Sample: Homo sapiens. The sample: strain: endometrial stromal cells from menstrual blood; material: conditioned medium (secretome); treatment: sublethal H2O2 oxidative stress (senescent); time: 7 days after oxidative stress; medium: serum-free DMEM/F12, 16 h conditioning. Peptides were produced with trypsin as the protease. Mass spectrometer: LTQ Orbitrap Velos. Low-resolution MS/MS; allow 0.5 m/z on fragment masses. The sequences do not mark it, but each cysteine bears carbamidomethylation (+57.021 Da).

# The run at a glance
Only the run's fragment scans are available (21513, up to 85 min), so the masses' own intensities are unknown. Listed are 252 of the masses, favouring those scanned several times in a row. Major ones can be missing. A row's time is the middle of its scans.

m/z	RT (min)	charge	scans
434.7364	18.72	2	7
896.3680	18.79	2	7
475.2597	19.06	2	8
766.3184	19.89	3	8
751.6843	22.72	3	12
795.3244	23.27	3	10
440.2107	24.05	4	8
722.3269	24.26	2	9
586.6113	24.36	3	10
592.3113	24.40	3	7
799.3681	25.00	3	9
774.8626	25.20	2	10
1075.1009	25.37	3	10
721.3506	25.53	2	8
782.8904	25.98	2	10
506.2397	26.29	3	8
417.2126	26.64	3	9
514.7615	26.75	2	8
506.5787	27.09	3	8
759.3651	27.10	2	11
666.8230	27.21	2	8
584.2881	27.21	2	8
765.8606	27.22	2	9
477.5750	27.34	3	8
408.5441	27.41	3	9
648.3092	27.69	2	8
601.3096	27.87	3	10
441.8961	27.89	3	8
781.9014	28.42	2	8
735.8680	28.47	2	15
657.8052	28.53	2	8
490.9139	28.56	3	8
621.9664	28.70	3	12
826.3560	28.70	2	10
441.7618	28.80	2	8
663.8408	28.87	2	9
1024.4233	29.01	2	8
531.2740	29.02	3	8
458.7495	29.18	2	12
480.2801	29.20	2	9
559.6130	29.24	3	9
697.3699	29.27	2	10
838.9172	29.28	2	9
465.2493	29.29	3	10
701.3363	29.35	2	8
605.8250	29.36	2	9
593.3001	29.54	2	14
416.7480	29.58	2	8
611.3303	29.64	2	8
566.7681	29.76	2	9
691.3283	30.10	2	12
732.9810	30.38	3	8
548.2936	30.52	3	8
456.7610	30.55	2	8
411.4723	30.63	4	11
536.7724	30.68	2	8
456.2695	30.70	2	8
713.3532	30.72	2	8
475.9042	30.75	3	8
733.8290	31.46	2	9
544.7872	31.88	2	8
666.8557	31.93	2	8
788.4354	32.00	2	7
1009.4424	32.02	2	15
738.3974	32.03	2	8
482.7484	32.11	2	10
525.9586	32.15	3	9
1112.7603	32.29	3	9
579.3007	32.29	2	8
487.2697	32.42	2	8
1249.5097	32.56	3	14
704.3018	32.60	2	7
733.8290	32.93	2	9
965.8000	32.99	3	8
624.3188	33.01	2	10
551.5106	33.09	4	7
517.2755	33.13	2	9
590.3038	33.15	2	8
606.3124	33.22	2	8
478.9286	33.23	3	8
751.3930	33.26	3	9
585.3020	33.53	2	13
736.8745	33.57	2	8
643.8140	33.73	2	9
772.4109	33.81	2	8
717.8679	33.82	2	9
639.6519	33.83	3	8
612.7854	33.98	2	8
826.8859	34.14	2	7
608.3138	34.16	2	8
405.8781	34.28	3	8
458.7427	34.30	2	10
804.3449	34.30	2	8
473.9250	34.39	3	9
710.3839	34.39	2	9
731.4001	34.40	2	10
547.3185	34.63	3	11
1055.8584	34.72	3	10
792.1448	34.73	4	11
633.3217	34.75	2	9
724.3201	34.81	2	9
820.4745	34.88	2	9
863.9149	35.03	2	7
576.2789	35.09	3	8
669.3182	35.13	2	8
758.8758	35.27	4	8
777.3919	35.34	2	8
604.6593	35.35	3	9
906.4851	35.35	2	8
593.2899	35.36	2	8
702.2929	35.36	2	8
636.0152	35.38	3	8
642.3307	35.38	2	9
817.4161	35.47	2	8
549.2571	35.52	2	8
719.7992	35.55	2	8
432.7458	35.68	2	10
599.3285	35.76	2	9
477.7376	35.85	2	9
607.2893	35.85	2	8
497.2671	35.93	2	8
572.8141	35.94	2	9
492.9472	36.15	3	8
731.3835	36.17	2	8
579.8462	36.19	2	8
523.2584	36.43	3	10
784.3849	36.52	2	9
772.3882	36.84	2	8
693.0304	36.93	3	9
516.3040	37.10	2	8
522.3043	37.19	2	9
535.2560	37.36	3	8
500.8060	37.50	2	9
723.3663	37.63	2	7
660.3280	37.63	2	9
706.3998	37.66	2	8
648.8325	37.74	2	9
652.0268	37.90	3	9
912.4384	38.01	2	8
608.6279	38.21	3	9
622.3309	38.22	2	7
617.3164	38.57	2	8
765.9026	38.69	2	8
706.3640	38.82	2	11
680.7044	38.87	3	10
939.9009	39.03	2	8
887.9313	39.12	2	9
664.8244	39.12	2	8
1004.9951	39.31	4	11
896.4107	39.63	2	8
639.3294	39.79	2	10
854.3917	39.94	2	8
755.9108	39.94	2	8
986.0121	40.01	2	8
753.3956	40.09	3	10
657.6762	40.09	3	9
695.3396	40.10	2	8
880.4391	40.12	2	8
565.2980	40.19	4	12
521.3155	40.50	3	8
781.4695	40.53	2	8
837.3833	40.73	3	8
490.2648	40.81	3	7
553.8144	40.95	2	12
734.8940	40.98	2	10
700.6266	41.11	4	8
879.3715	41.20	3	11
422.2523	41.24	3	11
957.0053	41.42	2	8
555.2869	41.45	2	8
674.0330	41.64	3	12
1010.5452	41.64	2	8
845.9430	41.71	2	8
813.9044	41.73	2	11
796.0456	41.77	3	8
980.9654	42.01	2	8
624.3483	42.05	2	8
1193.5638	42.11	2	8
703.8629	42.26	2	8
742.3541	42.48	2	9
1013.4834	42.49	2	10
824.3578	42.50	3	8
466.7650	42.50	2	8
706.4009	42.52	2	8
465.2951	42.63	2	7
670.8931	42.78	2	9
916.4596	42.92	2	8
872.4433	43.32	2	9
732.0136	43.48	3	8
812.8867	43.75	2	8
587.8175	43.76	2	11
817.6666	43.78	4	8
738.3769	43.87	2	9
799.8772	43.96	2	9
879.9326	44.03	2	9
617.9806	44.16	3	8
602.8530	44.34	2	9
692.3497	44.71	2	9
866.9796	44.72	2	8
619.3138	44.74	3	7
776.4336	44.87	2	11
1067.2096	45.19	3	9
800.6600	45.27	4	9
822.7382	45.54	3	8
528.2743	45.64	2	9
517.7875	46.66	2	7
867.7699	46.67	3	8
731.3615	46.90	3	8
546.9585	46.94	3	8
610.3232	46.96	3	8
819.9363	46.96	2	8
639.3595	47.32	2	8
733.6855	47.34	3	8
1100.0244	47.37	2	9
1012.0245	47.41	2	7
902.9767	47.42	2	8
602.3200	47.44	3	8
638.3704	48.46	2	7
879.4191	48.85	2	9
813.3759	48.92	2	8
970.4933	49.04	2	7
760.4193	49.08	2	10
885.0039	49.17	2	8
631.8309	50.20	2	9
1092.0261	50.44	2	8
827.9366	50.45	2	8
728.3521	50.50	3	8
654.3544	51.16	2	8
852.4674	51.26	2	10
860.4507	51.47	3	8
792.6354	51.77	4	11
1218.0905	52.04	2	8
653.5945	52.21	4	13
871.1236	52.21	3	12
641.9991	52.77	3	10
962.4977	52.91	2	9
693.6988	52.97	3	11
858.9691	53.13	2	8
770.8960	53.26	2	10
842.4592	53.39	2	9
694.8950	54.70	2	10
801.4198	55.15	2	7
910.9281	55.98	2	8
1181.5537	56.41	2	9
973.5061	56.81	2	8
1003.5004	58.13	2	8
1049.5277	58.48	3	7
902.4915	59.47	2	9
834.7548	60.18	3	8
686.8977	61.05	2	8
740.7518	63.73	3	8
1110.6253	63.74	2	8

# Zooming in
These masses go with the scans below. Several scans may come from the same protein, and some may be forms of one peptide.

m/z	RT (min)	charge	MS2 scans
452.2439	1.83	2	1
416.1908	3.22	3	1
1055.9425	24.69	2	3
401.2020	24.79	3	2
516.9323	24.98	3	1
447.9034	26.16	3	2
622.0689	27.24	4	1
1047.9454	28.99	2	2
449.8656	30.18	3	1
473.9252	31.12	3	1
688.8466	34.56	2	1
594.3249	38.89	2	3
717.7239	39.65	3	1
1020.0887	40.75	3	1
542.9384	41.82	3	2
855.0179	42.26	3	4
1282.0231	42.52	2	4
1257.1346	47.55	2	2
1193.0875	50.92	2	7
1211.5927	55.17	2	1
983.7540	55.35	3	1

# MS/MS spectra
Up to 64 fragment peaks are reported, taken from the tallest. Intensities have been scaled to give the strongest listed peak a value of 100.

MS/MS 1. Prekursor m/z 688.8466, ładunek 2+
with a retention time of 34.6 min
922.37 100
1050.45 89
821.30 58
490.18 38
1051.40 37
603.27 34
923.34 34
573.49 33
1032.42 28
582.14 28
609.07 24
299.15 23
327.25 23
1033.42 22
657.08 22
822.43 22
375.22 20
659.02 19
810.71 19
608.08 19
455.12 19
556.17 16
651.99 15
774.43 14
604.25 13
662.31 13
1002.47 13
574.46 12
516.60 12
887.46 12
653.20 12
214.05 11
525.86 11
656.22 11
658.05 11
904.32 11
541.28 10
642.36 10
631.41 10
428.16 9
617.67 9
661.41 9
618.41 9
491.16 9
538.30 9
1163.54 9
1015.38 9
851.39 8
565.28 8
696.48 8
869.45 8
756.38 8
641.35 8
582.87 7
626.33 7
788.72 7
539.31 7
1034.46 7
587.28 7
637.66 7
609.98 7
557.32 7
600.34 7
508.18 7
Peaks accounted for: 922.37 y8 | 1050.45 y9 | 821.30 y7 | 490.18 y4 | 1051.40 y9 13C | 603.27 y5 | 923.34 y8 13C | 573.49 y10-H2O^2 | 1032.42 y9-H2O | 299.15 a4 | 327.25 b4 | 1033.42 y9-H2O 13C | 822.43 y7 13C | 375.22 y3 | 455.12 b5 | 556.17 b6 | 774.43 b8 | 604.25 y5 13C | 1002.47 b10 | 887.46 b9 | 214.05 b3 | 525.86 y9^2 | 904.32 y8-H2O | 491.16 y4 13C | 538.30 b6-H2O | 1163.54 y10 | 869.45 b9-H2O | 756.38 b8-H2O | 557.32 b6 13C
Candidate: AAAIQTMSLDAER
Confidence: 99%
From: Semaphorin-7A (SEMA7A, O75326)

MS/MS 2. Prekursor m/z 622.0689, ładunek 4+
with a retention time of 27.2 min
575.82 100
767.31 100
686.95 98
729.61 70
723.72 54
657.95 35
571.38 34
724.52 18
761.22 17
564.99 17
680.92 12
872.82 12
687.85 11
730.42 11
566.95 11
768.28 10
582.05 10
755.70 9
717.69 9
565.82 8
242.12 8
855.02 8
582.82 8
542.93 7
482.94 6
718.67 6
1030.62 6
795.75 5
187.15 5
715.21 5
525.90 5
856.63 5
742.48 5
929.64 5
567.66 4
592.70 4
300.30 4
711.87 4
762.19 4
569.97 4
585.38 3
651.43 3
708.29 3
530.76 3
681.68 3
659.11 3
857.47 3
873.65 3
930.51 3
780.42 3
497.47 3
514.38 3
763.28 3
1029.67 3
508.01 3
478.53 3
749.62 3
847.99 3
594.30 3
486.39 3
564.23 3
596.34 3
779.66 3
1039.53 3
Peaks accounted for: 767.31 y20^3 | 686.95 y18^3 | 729.61 y19^3 | 723.72 y12^2 | 657.95 y17^3 | 761.22 y20-H2O^3 | 872.82 y15^2 | 582.05 y15^3 | 187.15 b2 | 742.48 b7 | 929.64 y16^2 | 300.30 b3 | 1029.67 y18^2 | 1039.53 b10
Candidate: SVLQSINPAEPHKECPNPKPDK
Confidence: 99%
From: Semaphorin-7A (SEMA7A, O75326)

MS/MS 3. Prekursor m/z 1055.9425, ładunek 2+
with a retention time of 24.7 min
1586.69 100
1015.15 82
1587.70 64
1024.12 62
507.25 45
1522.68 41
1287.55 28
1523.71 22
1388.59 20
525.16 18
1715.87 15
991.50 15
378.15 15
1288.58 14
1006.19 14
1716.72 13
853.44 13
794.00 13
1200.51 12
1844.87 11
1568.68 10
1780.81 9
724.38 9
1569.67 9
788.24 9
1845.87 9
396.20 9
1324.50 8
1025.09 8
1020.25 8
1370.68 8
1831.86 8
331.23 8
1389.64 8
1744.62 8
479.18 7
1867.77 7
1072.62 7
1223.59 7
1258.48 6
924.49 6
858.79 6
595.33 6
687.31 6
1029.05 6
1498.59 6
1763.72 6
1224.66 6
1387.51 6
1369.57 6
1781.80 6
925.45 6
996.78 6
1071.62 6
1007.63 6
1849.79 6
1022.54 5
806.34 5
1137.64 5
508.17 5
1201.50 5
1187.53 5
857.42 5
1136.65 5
Peaks accounted for: 1586.69 y14 | 1587.70 y14 13C | 507.25 b4-H2O | 1287.55 y11 | 1388.59 y12 | 525.16 b4 | 1715.87 y15 | 991.50 y17^2 | 378.15 b3-H2O | 1288.58 y11 13C | 1716.72 y15 13C | 853.44 y7 | 794.00 y14^2 | 1200.51 y10 | 1844.87 y16 | 1568.68 y14-H2O | 1780.81 b15 | 724.38 y6 | 1845.87 y16 13C | 396.20 b3 | 1370.68 y12-H2O | 331.23 y3 | 1389.64 y12 13C | 1867.77 b16 | 1258.48 b11 | 924.49 y8 | 595.33 y5 | 1498.59 b13-H2O | 1763.72 b15-NH3 | 1387.51 b12 | 1369.57 b12-H2O | 1781.80 b15 13C | 1071.62 y9 | 1849.79 b16-H2O | 1022.54 b9-H2O | 806.34 b7-H2O | 1201.50 y10 13C | 1187.53 b10
Candidate: EHEEPTTSEM[Oxidation]AEETYSPK
Confidence: 99%
From: Insulin-like growth factor-binding protein 5 (IGFBP5, P24593)

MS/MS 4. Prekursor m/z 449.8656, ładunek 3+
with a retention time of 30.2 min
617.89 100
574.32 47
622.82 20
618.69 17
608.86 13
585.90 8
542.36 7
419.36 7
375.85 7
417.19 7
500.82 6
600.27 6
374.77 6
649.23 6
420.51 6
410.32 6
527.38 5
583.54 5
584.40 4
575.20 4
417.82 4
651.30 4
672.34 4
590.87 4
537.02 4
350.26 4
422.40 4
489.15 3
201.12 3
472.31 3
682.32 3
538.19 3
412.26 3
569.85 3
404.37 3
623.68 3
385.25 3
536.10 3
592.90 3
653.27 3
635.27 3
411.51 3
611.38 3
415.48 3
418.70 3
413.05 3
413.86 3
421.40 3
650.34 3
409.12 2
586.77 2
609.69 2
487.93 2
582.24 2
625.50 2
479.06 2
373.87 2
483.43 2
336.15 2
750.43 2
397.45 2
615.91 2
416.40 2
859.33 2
Peaks accounted for: 617.89 y10^2 | 574.32 y9^2 | 608.86 y10-H2O^2 | 600.27 b5 | 649.23 y5 | 489.15 y4 | 201.12 b2 | 650.34 y5 13C | 859.33 b7
Candidate: LSM[Oxidation]DHVCLGHY
Confidence: 99%
From: Legumain (LGMN, Q99538)

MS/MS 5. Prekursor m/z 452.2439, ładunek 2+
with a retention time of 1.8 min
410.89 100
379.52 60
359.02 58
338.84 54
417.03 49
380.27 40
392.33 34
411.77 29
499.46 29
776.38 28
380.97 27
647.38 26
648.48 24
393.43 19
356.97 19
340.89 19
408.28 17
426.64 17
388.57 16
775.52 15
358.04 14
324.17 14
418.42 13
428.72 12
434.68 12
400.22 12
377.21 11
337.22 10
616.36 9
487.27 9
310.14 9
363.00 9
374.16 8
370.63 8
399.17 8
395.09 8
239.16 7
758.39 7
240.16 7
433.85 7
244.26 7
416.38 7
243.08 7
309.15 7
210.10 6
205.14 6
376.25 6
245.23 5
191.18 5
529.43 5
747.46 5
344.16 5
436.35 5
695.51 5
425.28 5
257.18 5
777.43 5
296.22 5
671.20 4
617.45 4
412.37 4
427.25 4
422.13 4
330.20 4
Peaks accounted for: 359.02 y3 | 417.03 b3 | 647.38 y5 | 775.52 y6 | 324.17 y5^2 | 400.22 b3-NH3 | 487.27 y4 | 399.17 b3-H2O | 239.16 b2-H2O | 758.39 y6-NH3 | 257.18 b2
Candidate: KQCKPSR
Confidence: 95%
From: Insulin-like growth factor-binding protein 5 (IGFBP5, P24593)

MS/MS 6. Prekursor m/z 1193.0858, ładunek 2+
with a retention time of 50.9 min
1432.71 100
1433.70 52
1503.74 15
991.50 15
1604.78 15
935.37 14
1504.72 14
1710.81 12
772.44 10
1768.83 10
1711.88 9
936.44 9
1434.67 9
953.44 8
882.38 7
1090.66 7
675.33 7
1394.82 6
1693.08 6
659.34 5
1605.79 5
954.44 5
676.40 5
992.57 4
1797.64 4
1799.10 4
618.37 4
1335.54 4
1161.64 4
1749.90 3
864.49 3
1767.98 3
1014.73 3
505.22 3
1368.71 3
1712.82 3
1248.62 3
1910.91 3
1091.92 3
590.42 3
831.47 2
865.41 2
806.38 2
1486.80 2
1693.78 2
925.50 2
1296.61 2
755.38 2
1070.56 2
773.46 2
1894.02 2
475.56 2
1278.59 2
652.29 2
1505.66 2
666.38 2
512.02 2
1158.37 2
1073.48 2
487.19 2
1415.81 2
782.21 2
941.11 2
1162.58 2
Peaks accounted for: 1432.71 y15 | 1433.70 y15 13C | 1503.74 y16 | 991.50 y10 | 1604.78 y17 | 935.37 b8-H2O | 1504.72 y16 13C | 1710.81 b16 | 1711.88 b16 13C | 936.44 b8-H2O 13C | 953.44 b8 | 882.38 b7 | 1090.66 y11 | 675.33 y7 | 1394.82 b13 | 659.34 y14-H2O^2 | 1605.79 y17 13C | 954.44 b8 13C | 992.57 y10 13C | 618.37 b5 | 1335.54 y14 | 1161.64 y12 | 1749.90 y18-H2O | 864.49 b7-H2O | 1767.98 y18 | 1014.73 y20^2 | 505.22 b4 | 1248.62 y13 | 1910.91 b18 | 590.42 a5 | 831.47 y9 | 1486.80 y16-NH3 | 1693.78 b16-NH3 | 925.50 a8 | 1073.48 y11-NH3 | 487.19 b4-H2O | 1162.58 y12 13C
Candidate: DIEFIYTAPSSAVCGVSLDVGGK
Confidence: 99%
From: Metalloproteinase inhibitor 2 (TIMP2, P16035)

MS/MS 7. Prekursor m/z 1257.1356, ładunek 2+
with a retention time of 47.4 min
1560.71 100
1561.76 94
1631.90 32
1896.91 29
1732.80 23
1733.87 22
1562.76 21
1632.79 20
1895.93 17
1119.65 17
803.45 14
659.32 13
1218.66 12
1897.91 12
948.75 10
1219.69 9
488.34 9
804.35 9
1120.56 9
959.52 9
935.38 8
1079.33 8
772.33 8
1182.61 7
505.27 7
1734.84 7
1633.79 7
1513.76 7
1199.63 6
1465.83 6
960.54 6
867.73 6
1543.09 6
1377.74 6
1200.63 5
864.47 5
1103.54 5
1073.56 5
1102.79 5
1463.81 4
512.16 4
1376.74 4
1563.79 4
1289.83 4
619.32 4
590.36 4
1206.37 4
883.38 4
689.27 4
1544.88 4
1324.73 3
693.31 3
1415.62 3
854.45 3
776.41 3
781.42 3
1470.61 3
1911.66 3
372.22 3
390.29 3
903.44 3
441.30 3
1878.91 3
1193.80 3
Against scan 6, this peptide measures about 128.10 Da heavier. The peaks in common include scan 6's b4. Moved by the same mass: scan 6's y7 to 803.45 (y8 here), y9 to 959.52 (y10 here), y10 to 1119.65 (y11 here), y11 to 1218.66 (y12 here), y12 to 1289.83 (y13 here).
Peaks accounted for: 1560.71 y16 | 1561.76 y16 13C | 1631.90 y17 | 1732.80 y18 | 1733.87 y18 13C | 1632.79 y17 13C | 1895.93 y19 | 1119.65 y11 | 803.45 y8 | 1218.66 y12 | 948.75 y19^2 | 1219.69 y12 13C | 488.34 y5 | 804.35 y8 13C | 1120.56 y11 13C | 959.52 y10 | 935.38 b8-H2O | 505.27 b4 | 1199.63 y23^2 | 960.54 y10 13C | 864.47 b7-H2O | 1463.81 y15 | 1289.83 y13 | 590.36 a5 | 854.45 a7 | 781.42 b6 | 372.22 y4-NH3 | 1878.91 y19-NH3
Candidate: DIEFIYTAPSSAVCGVSLDVGGKK
Confidence: 99%
From: Metalloproteinase inhibitor 2 (TIMP2, P16035)

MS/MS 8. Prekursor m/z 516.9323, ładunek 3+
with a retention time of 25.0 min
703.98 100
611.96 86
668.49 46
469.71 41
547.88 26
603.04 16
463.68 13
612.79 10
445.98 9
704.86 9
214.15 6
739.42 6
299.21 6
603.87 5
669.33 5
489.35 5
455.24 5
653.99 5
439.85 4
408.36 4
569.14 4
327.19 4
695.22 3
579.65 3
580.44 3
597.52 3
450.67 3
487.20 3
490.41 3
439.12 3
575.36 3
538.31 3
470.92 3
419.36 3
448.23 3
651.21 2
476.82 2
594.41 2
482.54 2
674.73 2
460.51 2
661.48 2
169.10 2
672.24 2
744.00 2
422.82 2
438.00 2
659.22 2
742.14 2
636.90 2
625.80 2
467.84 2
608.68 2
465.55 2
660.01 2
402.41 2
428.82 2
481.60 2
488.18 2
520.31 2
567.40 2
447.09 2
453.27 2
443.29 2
Against scan 1, the neutral mass is about 172.10 Da heavier. Shared peaks include that scan's b3, b4 and b5. Moved by the same mass, divided by the ion's charge: that scan's y9^2 to 611.96 (y10^2 here).
Peaks accounted for: 703.98 y12^2 | 611.96 y10^2 | 668.49 y11^2 | 469.71 y12^3 | 547.88 y9^2 | 603.04 y10-H2O^2 | 463.68 y12-H2O^3 | 445.98 y11^3 | 214.15 b3 | 739.42 y13^2 | 455.24 b5 | 327.19 b4 | 538.31 b6-H2O
Candidate: AAAIQTM[Oxidation]SLDAERR
Confidence: 90%
From: Semaphorin-7A (SEMA7A, O75326)

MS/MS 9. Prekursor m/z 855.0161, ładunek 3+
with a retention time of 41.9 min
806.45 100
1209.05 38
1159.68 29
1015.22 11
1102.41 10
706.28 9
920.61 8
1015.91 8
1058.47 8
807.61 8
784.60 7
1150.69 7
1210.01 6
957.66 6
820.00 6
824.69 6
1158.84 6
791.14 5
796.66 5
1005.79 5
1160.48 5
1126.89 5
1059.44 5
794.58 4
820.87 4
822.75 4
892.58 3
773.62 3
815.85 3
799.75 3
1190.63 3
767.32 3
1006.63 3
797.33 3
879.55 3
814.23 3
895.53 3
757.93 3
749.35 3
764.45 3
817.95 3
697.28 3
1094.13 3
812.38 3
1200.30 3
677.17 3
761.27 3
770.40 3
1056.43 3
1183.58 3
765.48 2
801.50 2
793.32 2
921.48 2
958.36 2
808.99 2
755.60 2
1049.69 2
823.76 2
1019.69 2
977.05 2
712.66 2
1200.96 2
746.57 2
Peaks accounted for: 806.45 b7 | 1015.22 b17^2 | 1102.41 b19^2 | 807.61 b7 13C | 797.33 y7
Candidate: LPGM[Oxidation]EYVDGDFQCHTFDSSNVE
Confidence: 90%
From: Insulin-like growth factor-binding protein 5 (IGFBP5, P24593)

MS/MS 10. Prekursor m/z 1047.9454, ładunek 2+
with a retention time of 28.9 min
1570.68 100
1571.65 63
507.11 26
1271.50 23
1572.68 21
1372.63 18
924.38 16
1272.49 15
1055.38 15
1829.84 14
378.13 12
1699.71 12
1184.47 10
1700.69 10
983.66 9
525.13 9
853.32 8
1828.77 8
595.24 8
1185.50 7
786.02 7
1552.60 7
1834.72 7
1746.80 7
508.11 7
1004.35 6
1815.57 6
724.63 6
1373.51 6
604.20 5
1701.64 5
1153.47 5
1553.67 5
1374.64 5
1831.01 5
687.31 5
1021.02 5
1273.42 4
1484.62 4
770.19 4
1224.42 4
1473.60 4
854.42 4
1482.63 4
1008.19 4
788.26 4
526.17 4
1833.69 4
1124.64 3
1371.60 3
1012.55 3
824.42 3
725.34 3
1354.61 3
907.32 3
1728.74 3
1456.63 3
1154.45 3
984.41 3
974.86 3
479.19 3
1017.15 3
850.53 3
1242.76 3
Relative to scan 3, the neutral mass is about 15.99 Da lighter. Shared peaks include scan 3's b4, y5, y7 and y8. Shifted by that mass: scan 3's b12 to 1371.60, y9 to 1055.38, y10 to 1184.47, y11 to 1271.50, y12 to 1372.63.
Peaks accounted for: 1570.68 y14 | 1571.65 y14 13C | 507.11 b4-H2O | 1271.50 y11 | 1372.63 y12 | 924.38 y8 | 1272.49 y11 13C | 1055.38 y9 | 378.13 b3-H2O | 1699.71 y15 | 1184.47 y10 | 1700.69 y15 13C | 983.66 y17^2 | 525.13 b4 | 853.32 y7 | 1828.77 y16 | 595.24 y5 | 1185.50 y10 13C | 786.02 y14^2 | 1552.60 y14-H2O | 1373.51 y12 13C | 604.20 b5-H2O | 1153.47 b10-H2O | 1224.42 b11-H2O | 1473.60 y13 | 854.42 y7 13C | 1482.63 b13-H2O | 526.17 b4 13C | 1833.69 b16-H2O | 1371.60 b12 | 824.42 b7 | 1354.61 y12-H2O | 907.32 y8-NH3 | 1456.63 y13-NH3 | 1154.45 b10-H2O 13C | 850.53 y15^2
Candidate: EHEEPTTSEMAEETYSPK
Confidence: 99%
From: Insulin-like growth factor-binding protein 5 (IGFBP5, P24593)

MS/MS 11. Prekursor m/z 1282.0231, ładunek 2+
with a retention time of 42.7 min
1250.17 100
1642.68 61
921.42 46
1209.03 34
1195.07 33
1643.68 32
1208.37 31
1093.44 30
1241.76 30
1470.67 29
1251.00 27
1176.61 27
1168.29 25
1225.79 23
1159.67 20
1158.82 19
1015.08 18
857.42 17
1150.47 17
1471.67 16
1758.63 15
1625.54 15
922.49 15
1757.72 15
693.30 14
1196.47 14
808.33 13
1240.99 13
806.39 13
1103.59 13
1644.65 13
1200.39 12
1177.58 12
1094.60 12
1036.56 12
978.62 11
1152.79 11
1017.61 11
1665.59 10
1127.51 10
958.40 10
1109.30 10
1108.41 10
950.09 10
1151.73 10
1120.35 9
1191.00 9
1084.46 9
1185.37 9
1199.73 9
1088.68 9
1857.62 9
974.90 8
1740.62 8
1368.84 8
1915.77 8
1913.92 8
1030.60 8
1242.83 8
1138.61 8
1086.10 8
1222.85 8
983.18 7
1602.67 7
Peaks accounted for: 1642.68 y14 | 921.42 b8 | 1643.68 y14 13C | 1208.37 b21^2 | 1093.44 b10 | 1470.67 y12 | 1225.79 y21^2 | 1015.08 b17^2 | 1471.67 y12 13C | 1758.63 y15 13C | 922.49 b8 13C | 1757.72 y15 | 806.39 b7 | 1094.60 b10 13C | 1665.59 b14 | 1913.92 b16
Candidate: LPGM[Oxidation]EYVDGDFQCHTFDSSNVE
Confidence: 99%
From: Insulin-like growth factor-binding protein 5 (IGFBP5, P24593)

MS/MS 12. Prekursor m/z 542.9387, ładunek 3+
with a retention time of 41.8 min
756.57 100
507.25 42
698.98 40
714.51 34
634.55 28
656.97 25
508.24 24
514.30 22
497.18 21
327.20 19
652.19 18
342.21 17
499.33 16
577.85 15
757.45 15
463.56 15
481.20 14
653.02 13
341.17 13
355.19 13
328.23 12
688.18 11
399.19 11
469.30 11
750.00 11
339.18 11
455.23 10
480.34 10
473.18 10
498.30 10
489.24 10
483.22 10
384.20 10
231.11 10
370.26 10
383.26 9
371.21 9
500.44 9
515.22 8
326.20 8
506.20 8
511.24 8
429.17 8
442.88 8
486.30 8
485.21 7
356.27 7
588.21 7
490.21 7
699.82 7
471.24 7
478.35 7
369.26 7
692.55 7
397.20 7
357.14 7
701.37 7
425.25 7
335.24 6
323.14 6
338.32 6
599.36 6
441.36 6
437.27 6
Peaks accounted for: 756.57 b14^2 | 698.98 b13^2 | 714.51 y12^2 | 634.55 b12^2 | 577.85 b11^2 | 750.00 y13^2 | 473.18 y4 | 231.11 y2 | 588.21 y5 | 701.37 y6
Candidate: GAAPPKQEFLDIEDP
Confidence: 99%
From: Metalloproteinase inhibitor 2 (TIMP2, P16035)

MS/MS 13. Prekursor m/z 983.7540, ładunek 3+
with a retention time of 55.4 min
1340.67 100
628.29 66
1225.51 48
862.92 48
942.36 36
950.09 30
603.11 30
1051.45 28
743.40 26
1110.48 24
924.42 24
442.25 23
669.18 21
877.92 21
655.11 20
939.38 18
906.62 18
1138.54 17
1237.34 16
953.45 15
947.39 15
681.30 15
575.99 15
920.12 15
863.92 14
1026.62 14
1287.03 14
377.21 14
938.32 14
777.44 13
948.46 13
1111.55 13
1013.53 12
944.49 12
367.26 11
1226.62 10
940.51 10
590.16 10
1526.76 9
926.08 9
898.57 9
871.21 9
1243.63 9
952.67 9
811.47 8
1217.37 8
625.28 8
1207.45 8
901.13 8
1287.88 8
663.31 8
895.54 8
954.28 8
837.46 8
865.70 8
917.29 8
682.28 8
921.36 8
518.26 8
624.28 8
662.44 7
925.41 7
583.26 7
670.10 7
Peaks accounted for: 1225.51 b10 | 862.92 y13^2 | 950.09 y15^2 | 1051.45 b8 | 1110.48 y8 | 924.42 y7 | 906.62 y14^2 | 1138.54 b9 | 1237.34 b19^2 | 1287.03 b20^2 | 377.21 y3 | 938.32 b7 | 777.44 y6 | 1111.55 y8 13C | 1013.53 b16^2 | 1226.62 b10 13C | 1207.45 b10-H2O | 518.26 b4 | 662.44 y5 | 925.41 y7 13C
Candidate: CPM[Oxidation]IPCYISSPDECLWM[Oxidation]DWVTEK
Confidence: 90%
From: Metalloproteinase inhibitor 2 (TIMP2, P16035)

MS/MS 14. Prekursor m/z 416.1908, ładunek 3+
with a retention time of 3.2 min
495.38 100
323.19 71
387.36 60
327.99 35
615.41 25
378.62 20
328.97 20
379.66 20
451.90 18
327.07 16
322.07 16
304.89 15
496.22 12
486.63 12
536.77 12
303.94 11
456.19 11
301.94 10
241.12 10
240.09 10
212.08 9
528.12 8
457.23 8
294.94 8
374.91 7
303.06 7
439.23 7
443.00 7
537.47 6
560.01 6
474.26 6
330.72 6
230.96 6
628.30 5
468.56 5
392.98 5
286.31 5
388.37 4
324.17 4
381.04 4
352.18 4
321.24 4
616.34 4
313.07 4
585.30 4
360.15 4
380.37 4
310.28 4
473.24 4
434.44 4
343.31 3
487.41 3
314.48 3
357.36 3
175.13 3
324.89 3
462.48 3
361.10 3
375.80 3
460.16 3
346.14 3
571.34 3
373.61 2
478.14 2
Peaks accounted for: 495.38 y8^2 | 323.19 y5^2 | 387.36 y6^2 | 378.62 b7^2 | 451.90 y7^2 | 327.07 b3-H2O | 536.77 b9^2 | 456.19 b4-H2O | 241.12 b2-NH3 | 240.09 b2-H2O | 175.13 y1
Candidate: QESEQGPCRR
Confidence: 99%
From: Insulin-like growth factor-binding protein 5 (IGFBP5, P24593)

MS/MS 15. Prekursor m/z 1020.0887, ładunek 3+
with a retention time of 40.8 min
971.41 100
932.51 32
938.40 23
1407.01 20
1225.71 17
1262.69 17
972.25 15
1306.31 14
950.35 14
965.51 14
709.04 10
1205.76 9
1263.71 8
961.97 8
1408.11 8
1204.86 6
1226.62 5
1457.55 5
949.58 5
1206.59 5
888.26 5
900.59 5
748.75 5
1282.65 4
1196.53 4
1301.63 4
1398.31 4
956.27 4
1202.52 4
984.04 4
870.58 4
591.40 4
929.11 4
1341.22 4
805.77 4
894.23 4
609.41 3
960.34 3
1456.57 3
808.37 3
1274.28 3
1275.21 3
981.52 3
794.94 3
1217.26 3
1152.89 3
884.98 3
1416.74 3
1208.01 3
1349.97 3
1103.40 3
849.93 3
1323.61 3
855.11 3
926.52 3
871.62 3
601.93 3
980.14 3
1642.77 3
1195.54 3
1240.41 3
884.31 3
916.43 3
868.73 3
Against scan 11, the neutral mass is about 495.21 Da heavier. Shared peaks include scan 11's y14 and y21^2. Shifted by that mass, divided by the ion's charge: scan 11's b7 to 1301.63 (b11 here), b8 to 1416.74 (b12 here), b17^2 to 1262.69 (b21^2 here).
Peaks accounted for: 971.41 b25^3 | 932.51 b16^2 | 938.40 b24^3 | 1407.01 b24^2 | 1225.71 y21^2 | 1262.69 b21^2 | 1306.31 b22^2 | 709.04 b12^2 | 1301.63 b11 | 1202.52 b10 | 929.11 y16^2 | 609.41 b5 | 794.94 b14^2 | 1416.74 b12 | 1323.61 y11 | 1642.77 y14 | 1195.54 y10
Candidate: YGM[Oxidation]KLPGM[Oxidation]EYVDGDFQCHTFDSSNVE
Confidence: 98%
From: Insulin-like growth factor-binding protein 5 (IGFBP5, P24593)

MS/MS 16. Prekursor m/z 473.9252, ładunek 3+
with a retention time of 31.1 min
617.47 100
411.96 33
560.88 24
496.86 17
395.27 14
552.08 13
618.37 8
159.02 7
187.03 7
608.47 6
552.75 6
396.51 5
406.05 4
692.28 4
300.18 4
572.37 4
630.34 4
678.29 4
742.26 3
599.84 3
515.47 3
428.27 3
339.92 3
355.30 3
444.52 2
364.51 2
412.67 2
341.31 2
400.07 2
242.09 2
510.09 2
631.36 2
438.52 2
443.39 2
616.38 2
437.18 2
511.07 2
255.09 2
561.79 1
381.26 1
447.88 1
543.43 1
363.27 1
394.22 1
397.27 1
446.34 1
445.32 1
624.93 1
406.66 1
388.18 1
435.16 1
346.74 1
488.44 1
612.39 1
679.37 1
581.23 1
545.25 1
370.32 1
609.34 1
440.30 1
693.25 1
Compared with scan 2, the neutral mass is about 1065.49 Da lighter. Recurring here: scan 2's b2 and b3. Moved by the same mass, divided by the ion's charge: scan 2's y18^2 to 496.86 (y9^2 here), y20^3 to 411.96 (y11^3 here).
Peaks accounted for: 617.47 y11^2 | 411.96 y11^3 | 560.88 y10^2 | 496.86 y9^2 | 552.08 y10-H2O^2 or y10-NH3^2 | 159.02 a2 | 187.03 b2 | 300.18 b3 | 678.29 y6 | 428.27 b4 | 679.37 y6 13C
Candidate: SVLQSINPAEPHK
Confidence: 99%
From: Semaphorin-7A (SEMA7A, O75326)

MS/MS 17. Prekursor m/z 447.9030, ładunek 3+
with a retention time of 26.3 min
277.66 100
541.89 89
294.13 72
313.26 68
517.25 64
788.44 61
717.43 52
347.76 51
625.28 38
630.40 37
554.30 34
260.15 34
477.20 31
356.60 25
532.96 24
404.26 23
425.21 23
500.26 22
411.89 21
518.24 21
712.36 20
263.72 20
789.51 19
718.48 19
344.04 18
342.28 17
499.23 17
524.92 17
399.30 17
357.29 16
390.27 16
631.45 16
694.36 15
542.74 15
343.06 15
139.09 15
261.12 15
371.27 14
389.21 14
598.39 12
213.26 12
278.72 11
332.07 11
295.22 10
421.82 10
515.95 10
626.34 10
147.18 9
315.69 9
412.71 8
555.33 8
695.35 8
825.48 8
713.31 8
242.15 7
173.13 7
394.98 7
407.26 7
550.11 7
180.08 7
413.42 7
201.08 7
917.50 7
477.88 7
Peaks accounted for: 277.66 b4^2 | 541.89 b9^2 | 294.13 b2 | 313.26 b5^2 | 517.25 y4 | 788.44 y7 | 717.43 y6 | 347.76 b6-H2O^2 | 625.28 b5 | 630.40 y5 | 554.30 b4 | 260.15 y2 | 477.20 b8^2 | 356.60 b6^2 | 532.96 b9-H2O^2 | 404.26 b7-H2O^2 | 425.21 b3 | 500.26 y4-NH3 | 518.24 y4 13C | 712.36 b6 | 789.51 y7 13C | 718.48 y6 13C | 524.92 y9^2 | 631.45 y5 13C | 371.27 y3-H2O | 389.21 y3 | 598.39 b10^2 | 213.26 b3^2 | 515.95 y9-H2O^2 | 626.34 b5 13C | 147.18 y1 | 315.69 y5^2 | 555.33 b4 13C | 825.48 b7 | 713.31 b6 13C | 242.15 y2-H2O | 394.98 y7^2 | 407.26 b3-H2O | 413.42 b7^2 | 917.50 y8
Candidate: RHMEASLQELK
Confidence: 99%
From: Insulin-like growth factor-binding protein 5 (IGFBP5, P24593)

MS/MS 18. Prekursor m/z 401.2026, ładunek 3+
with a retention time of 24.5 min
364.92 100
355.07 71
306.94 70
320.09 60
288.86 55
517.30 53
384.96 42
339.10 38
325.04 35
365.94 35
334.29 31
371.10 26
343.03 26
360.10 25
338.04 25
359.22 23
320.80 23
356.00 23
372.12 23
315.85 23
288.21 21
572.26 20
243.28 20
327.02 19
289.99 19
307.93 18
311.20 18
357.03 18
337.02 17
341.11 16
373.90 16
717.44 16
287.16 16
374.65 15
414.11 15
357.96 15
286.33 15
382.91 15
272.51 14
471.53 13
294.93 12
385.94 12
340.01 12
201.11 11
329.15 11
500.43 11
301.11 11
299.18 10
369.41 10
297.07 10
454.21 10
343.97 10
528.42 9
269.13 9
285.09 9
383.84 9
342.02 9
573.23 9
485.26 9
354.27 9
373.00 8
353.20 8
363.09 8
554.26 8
Relative to scan 17, the neutral mass is about 140.10 Da lighter. The peaks in common include scan 17's y4, y5^2 and y6. Moved by the same mass, divided by the ion's charge: that scan's b3 to 285.09 (b2 here), b4 to 414.11 (b3 here), b5 to 485.26 (b4 here), b6 to 572.26 (b5 here), b10^2 to 528.42 (b9^2 here).
Peaks accounted for: 517.30 y4 | 334.29 b6-H2O^2 | 359.22 y6^2 | 315.85 y5^2 | 572.26 b5 | 717.44 y6 | 414.11 b3 | 528.42 b9^2 | 285.09 b2 | 573.23 b5 13C | 485.26 b4
Candidate: HM[Oxidation]EASLQELK
Confidence: 99%
From: Insulin-like growth factor-binding protein 5 (IGFBP5, P24593)

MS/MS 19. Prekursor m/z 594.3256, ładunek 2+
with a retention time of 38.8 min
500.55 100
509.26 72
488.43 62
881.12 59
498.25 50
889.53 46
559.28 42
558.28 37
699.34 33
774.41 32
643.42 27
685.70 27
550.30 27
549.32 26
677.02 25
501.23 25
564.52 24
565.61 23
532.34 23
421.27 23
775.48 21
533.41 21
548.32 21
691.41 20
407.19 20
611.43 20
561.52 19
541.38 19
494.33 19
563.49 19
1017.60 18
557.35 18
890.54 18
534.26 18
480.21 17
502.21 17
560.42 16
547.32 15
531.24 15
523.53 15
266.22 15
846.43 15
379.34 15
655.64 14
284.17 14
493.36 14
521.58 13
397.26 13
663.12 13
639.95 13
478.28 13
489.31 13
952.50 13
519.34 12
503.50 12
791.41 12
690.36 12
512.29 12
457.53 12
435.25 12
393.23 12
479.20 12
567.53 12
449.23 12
Peaks accounted for: 509.26 y8^2 | 498.25 y4 | 889.53 y7 | 559.28 b5-H2O | 774.41 y6 | 611.43 y5 | 1017.60 y8 | 890.54 y7 13C | 560.42 b5-H2O 13C | 266.22 y2-H2O | 284.17 y2 | 397.26 y3 | 791.41 b7 | 690.36 b6
Candidate: GLQDYLTIHK
Confidence: 99%
From: Thyrotropin-releasing hormone-degrading ectoenzyme (TRHDE, Q9UKU6)

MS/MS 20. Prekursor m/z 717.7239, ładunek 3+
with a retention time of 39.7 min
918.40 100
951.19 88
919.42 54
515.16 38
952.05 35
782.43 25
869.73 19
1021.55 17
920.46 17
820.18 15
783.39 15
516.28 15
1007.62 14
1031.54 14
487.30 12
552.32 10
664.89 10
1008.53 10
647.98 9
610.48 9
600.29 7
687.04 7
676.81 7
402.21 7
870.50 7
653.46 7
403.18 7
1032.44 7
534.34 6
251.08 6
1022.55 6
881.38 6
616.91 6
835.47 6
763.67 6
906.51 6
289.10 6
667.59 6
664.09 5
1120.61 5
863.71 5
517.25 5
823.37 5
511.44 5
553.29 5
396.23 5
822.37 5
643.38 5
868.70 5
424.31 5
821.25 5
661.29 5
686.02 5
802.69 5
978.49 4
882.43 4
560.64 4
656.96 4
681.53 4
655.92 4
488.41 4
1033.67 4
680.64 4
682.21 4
Peaks accounted for: 951.19 y15^2 | 782.43 y6 | 869.73 y14^2 | 1021.55 y8-H2O | 820.18 y13^2 | 783.39 y6 13C | 1007.62 y16^2 | 647.98 y10-H2O^2 | 600.29 y9^2 | 251.08 b2 | 1022.55 y8-H2O 13C | 396.23 b3-H2O | 656.96 y10^2
Candidate: HLYVLVNLCEKPYPLHR
Confidence: 99%
From: Legumain (LGMN, Q99538)

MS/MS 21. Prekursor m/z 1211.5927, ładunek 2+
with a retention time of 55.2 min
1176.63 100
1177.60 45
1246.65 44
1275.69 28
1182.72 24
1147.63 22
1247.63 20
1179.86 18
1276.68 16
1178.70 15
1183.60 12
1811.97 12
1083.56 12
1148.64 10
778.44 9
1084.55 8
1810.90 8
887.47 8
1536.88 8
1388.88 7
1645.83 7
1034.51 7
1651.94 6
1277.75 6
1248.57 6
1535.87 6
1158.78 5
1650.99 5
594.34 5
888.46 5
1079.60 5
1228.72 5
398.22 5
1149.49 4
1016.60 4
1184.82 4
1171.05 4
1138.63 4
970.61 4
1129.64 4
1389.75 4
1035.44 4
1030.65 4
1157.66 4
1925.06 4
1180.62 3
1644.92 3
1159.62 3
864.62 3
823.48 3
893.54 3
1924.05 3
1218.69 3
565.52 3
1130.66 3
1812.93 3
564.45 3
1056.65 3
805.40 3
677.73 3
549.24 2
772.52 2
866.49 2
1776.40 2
Peaks accounted for: 1176.63 y10 | 1177.60 y10 13C | 1246.65 b10 | 1275.69 y11 | 1147.63 b9 | 1247.63 b10 13C | 1276.68 y11 13C | 1148.64 b9 13C | 778.44 y7 | 1810.90 y15 | 887.47 b7 | 1388.88 y12 | 1034.51 b8 | 1651.94 y14 13C | 1535.87 y13 | 1158.78 y10-H2O | 1650.99 y14 | 594.34 b5-H2O | 888.46 b7 13C | 1079.60 y9 | 1228.72 b10-H2O | 398.22 b3 | 1016.60 b8-H2O | 1389.75 y12 13C | 1035.44 b8 13C | 1925.06 y16 13C | 1644.92 b13 | 893.54 y8 | 1924.05 y16 | 1218.69 a10 | 564.45 y5 | 772.52 b6
Candidate: M[Oxidation]HITLCDFIVPWDTLSTTQK
Confidence: 99%
From: Metalloproteinase inhibitor 2 (TIMP2, P16035)

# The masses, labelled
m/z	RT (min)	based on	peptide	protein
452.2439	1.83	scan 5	KQCKPSR	IGFBP5
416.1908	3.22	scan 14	QESEQGPCRR	IGFBP5
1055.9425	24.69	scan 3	EHEEPTTSEM[Oxidation]AEETYSPK	IGFBP5
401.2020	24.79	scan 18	HM[Oxidation]EASLQELK	IGFBP5
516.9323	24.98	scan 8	AAAIQTM[Oxidation]SLDAERR	SEMA7A
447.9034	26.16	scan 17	RHMEASLQELK	IGFBP5
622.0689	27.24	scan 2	SVLQSINPAEPHKECPNPKPDK	SEMA7A
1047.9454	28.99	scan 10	EHEEPTTSEMAEETYSPK	IGFBP5
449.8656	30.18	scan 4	LSM[Oxidation]DHVCLGHY	LGMN
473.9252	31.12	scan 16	SVLQSINPAEPHK	SEMA7A
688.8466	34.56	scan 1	AAAIQTMSLDAER	SEMA7A
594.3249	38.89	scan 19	GLQDYLTIHK	TRHDE
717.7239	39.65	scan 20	HLYVLVNLCEKPYPLHR	LGMN
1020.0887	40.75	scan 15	YGM[Oxidation]KLPGM[Oxidation]EYVDGDFQCHTFDSSNVE	IGFBP5
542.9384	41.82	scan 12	GAAPPKQEFLDIEDP	TIMP2
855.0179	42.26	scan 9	LPGM[Oxidation]EYVDGDFQCHTFDSSNVE	IGFBP5
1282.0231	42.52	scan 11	LPGM[Oxidation]EYVDGDFQCHTFDSSNVE	IGFBP5
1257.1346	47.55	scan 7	DIEFIYTAPSSAVCGVSLDVGGKK	TIMP2
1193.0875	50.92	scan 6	DIEFIYTAPSSAVCGVSLDVGGK	TIMP2
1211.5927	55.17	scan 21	M[Oxidation]HITLCDFIVPWDTLSTTQK	TIMP2
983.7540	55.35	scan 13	CPM[Oxidation]IPCYISSPDECLWM[Oxidation]DWVTEK	TIMP2

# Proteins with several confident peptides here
- Scans 1, 2, 8 and 16: 4 peptides of Semaphorin-7A (SEMA7A, O75326). These scans cover residues 462-475 and 527-548 of its 666 residues.
- Scans 3, 5, 9, 10, 11, 14, 15, 17 and 18: 7 peptides of Insulin-like growth factor-binding protein 5 (IGFBP5, P24593). These scans cover residues 118-135, 185-204, 228-234 and 247-272 of its 272 residues.
- Scans 4 and 20: 2 peptides of Legumain (LGMN, Q99538). These scans cover residues 404-420 and 423-433 of its 433 residues.
- Scans 6, 7, 12, 13 and 21: 5 peptides of Metalloproteinase inhibitor 2 (TIMP2, P16035). These scans cover residues 85-108, 122-141, 159-181 and 206-220 of its 220 residues.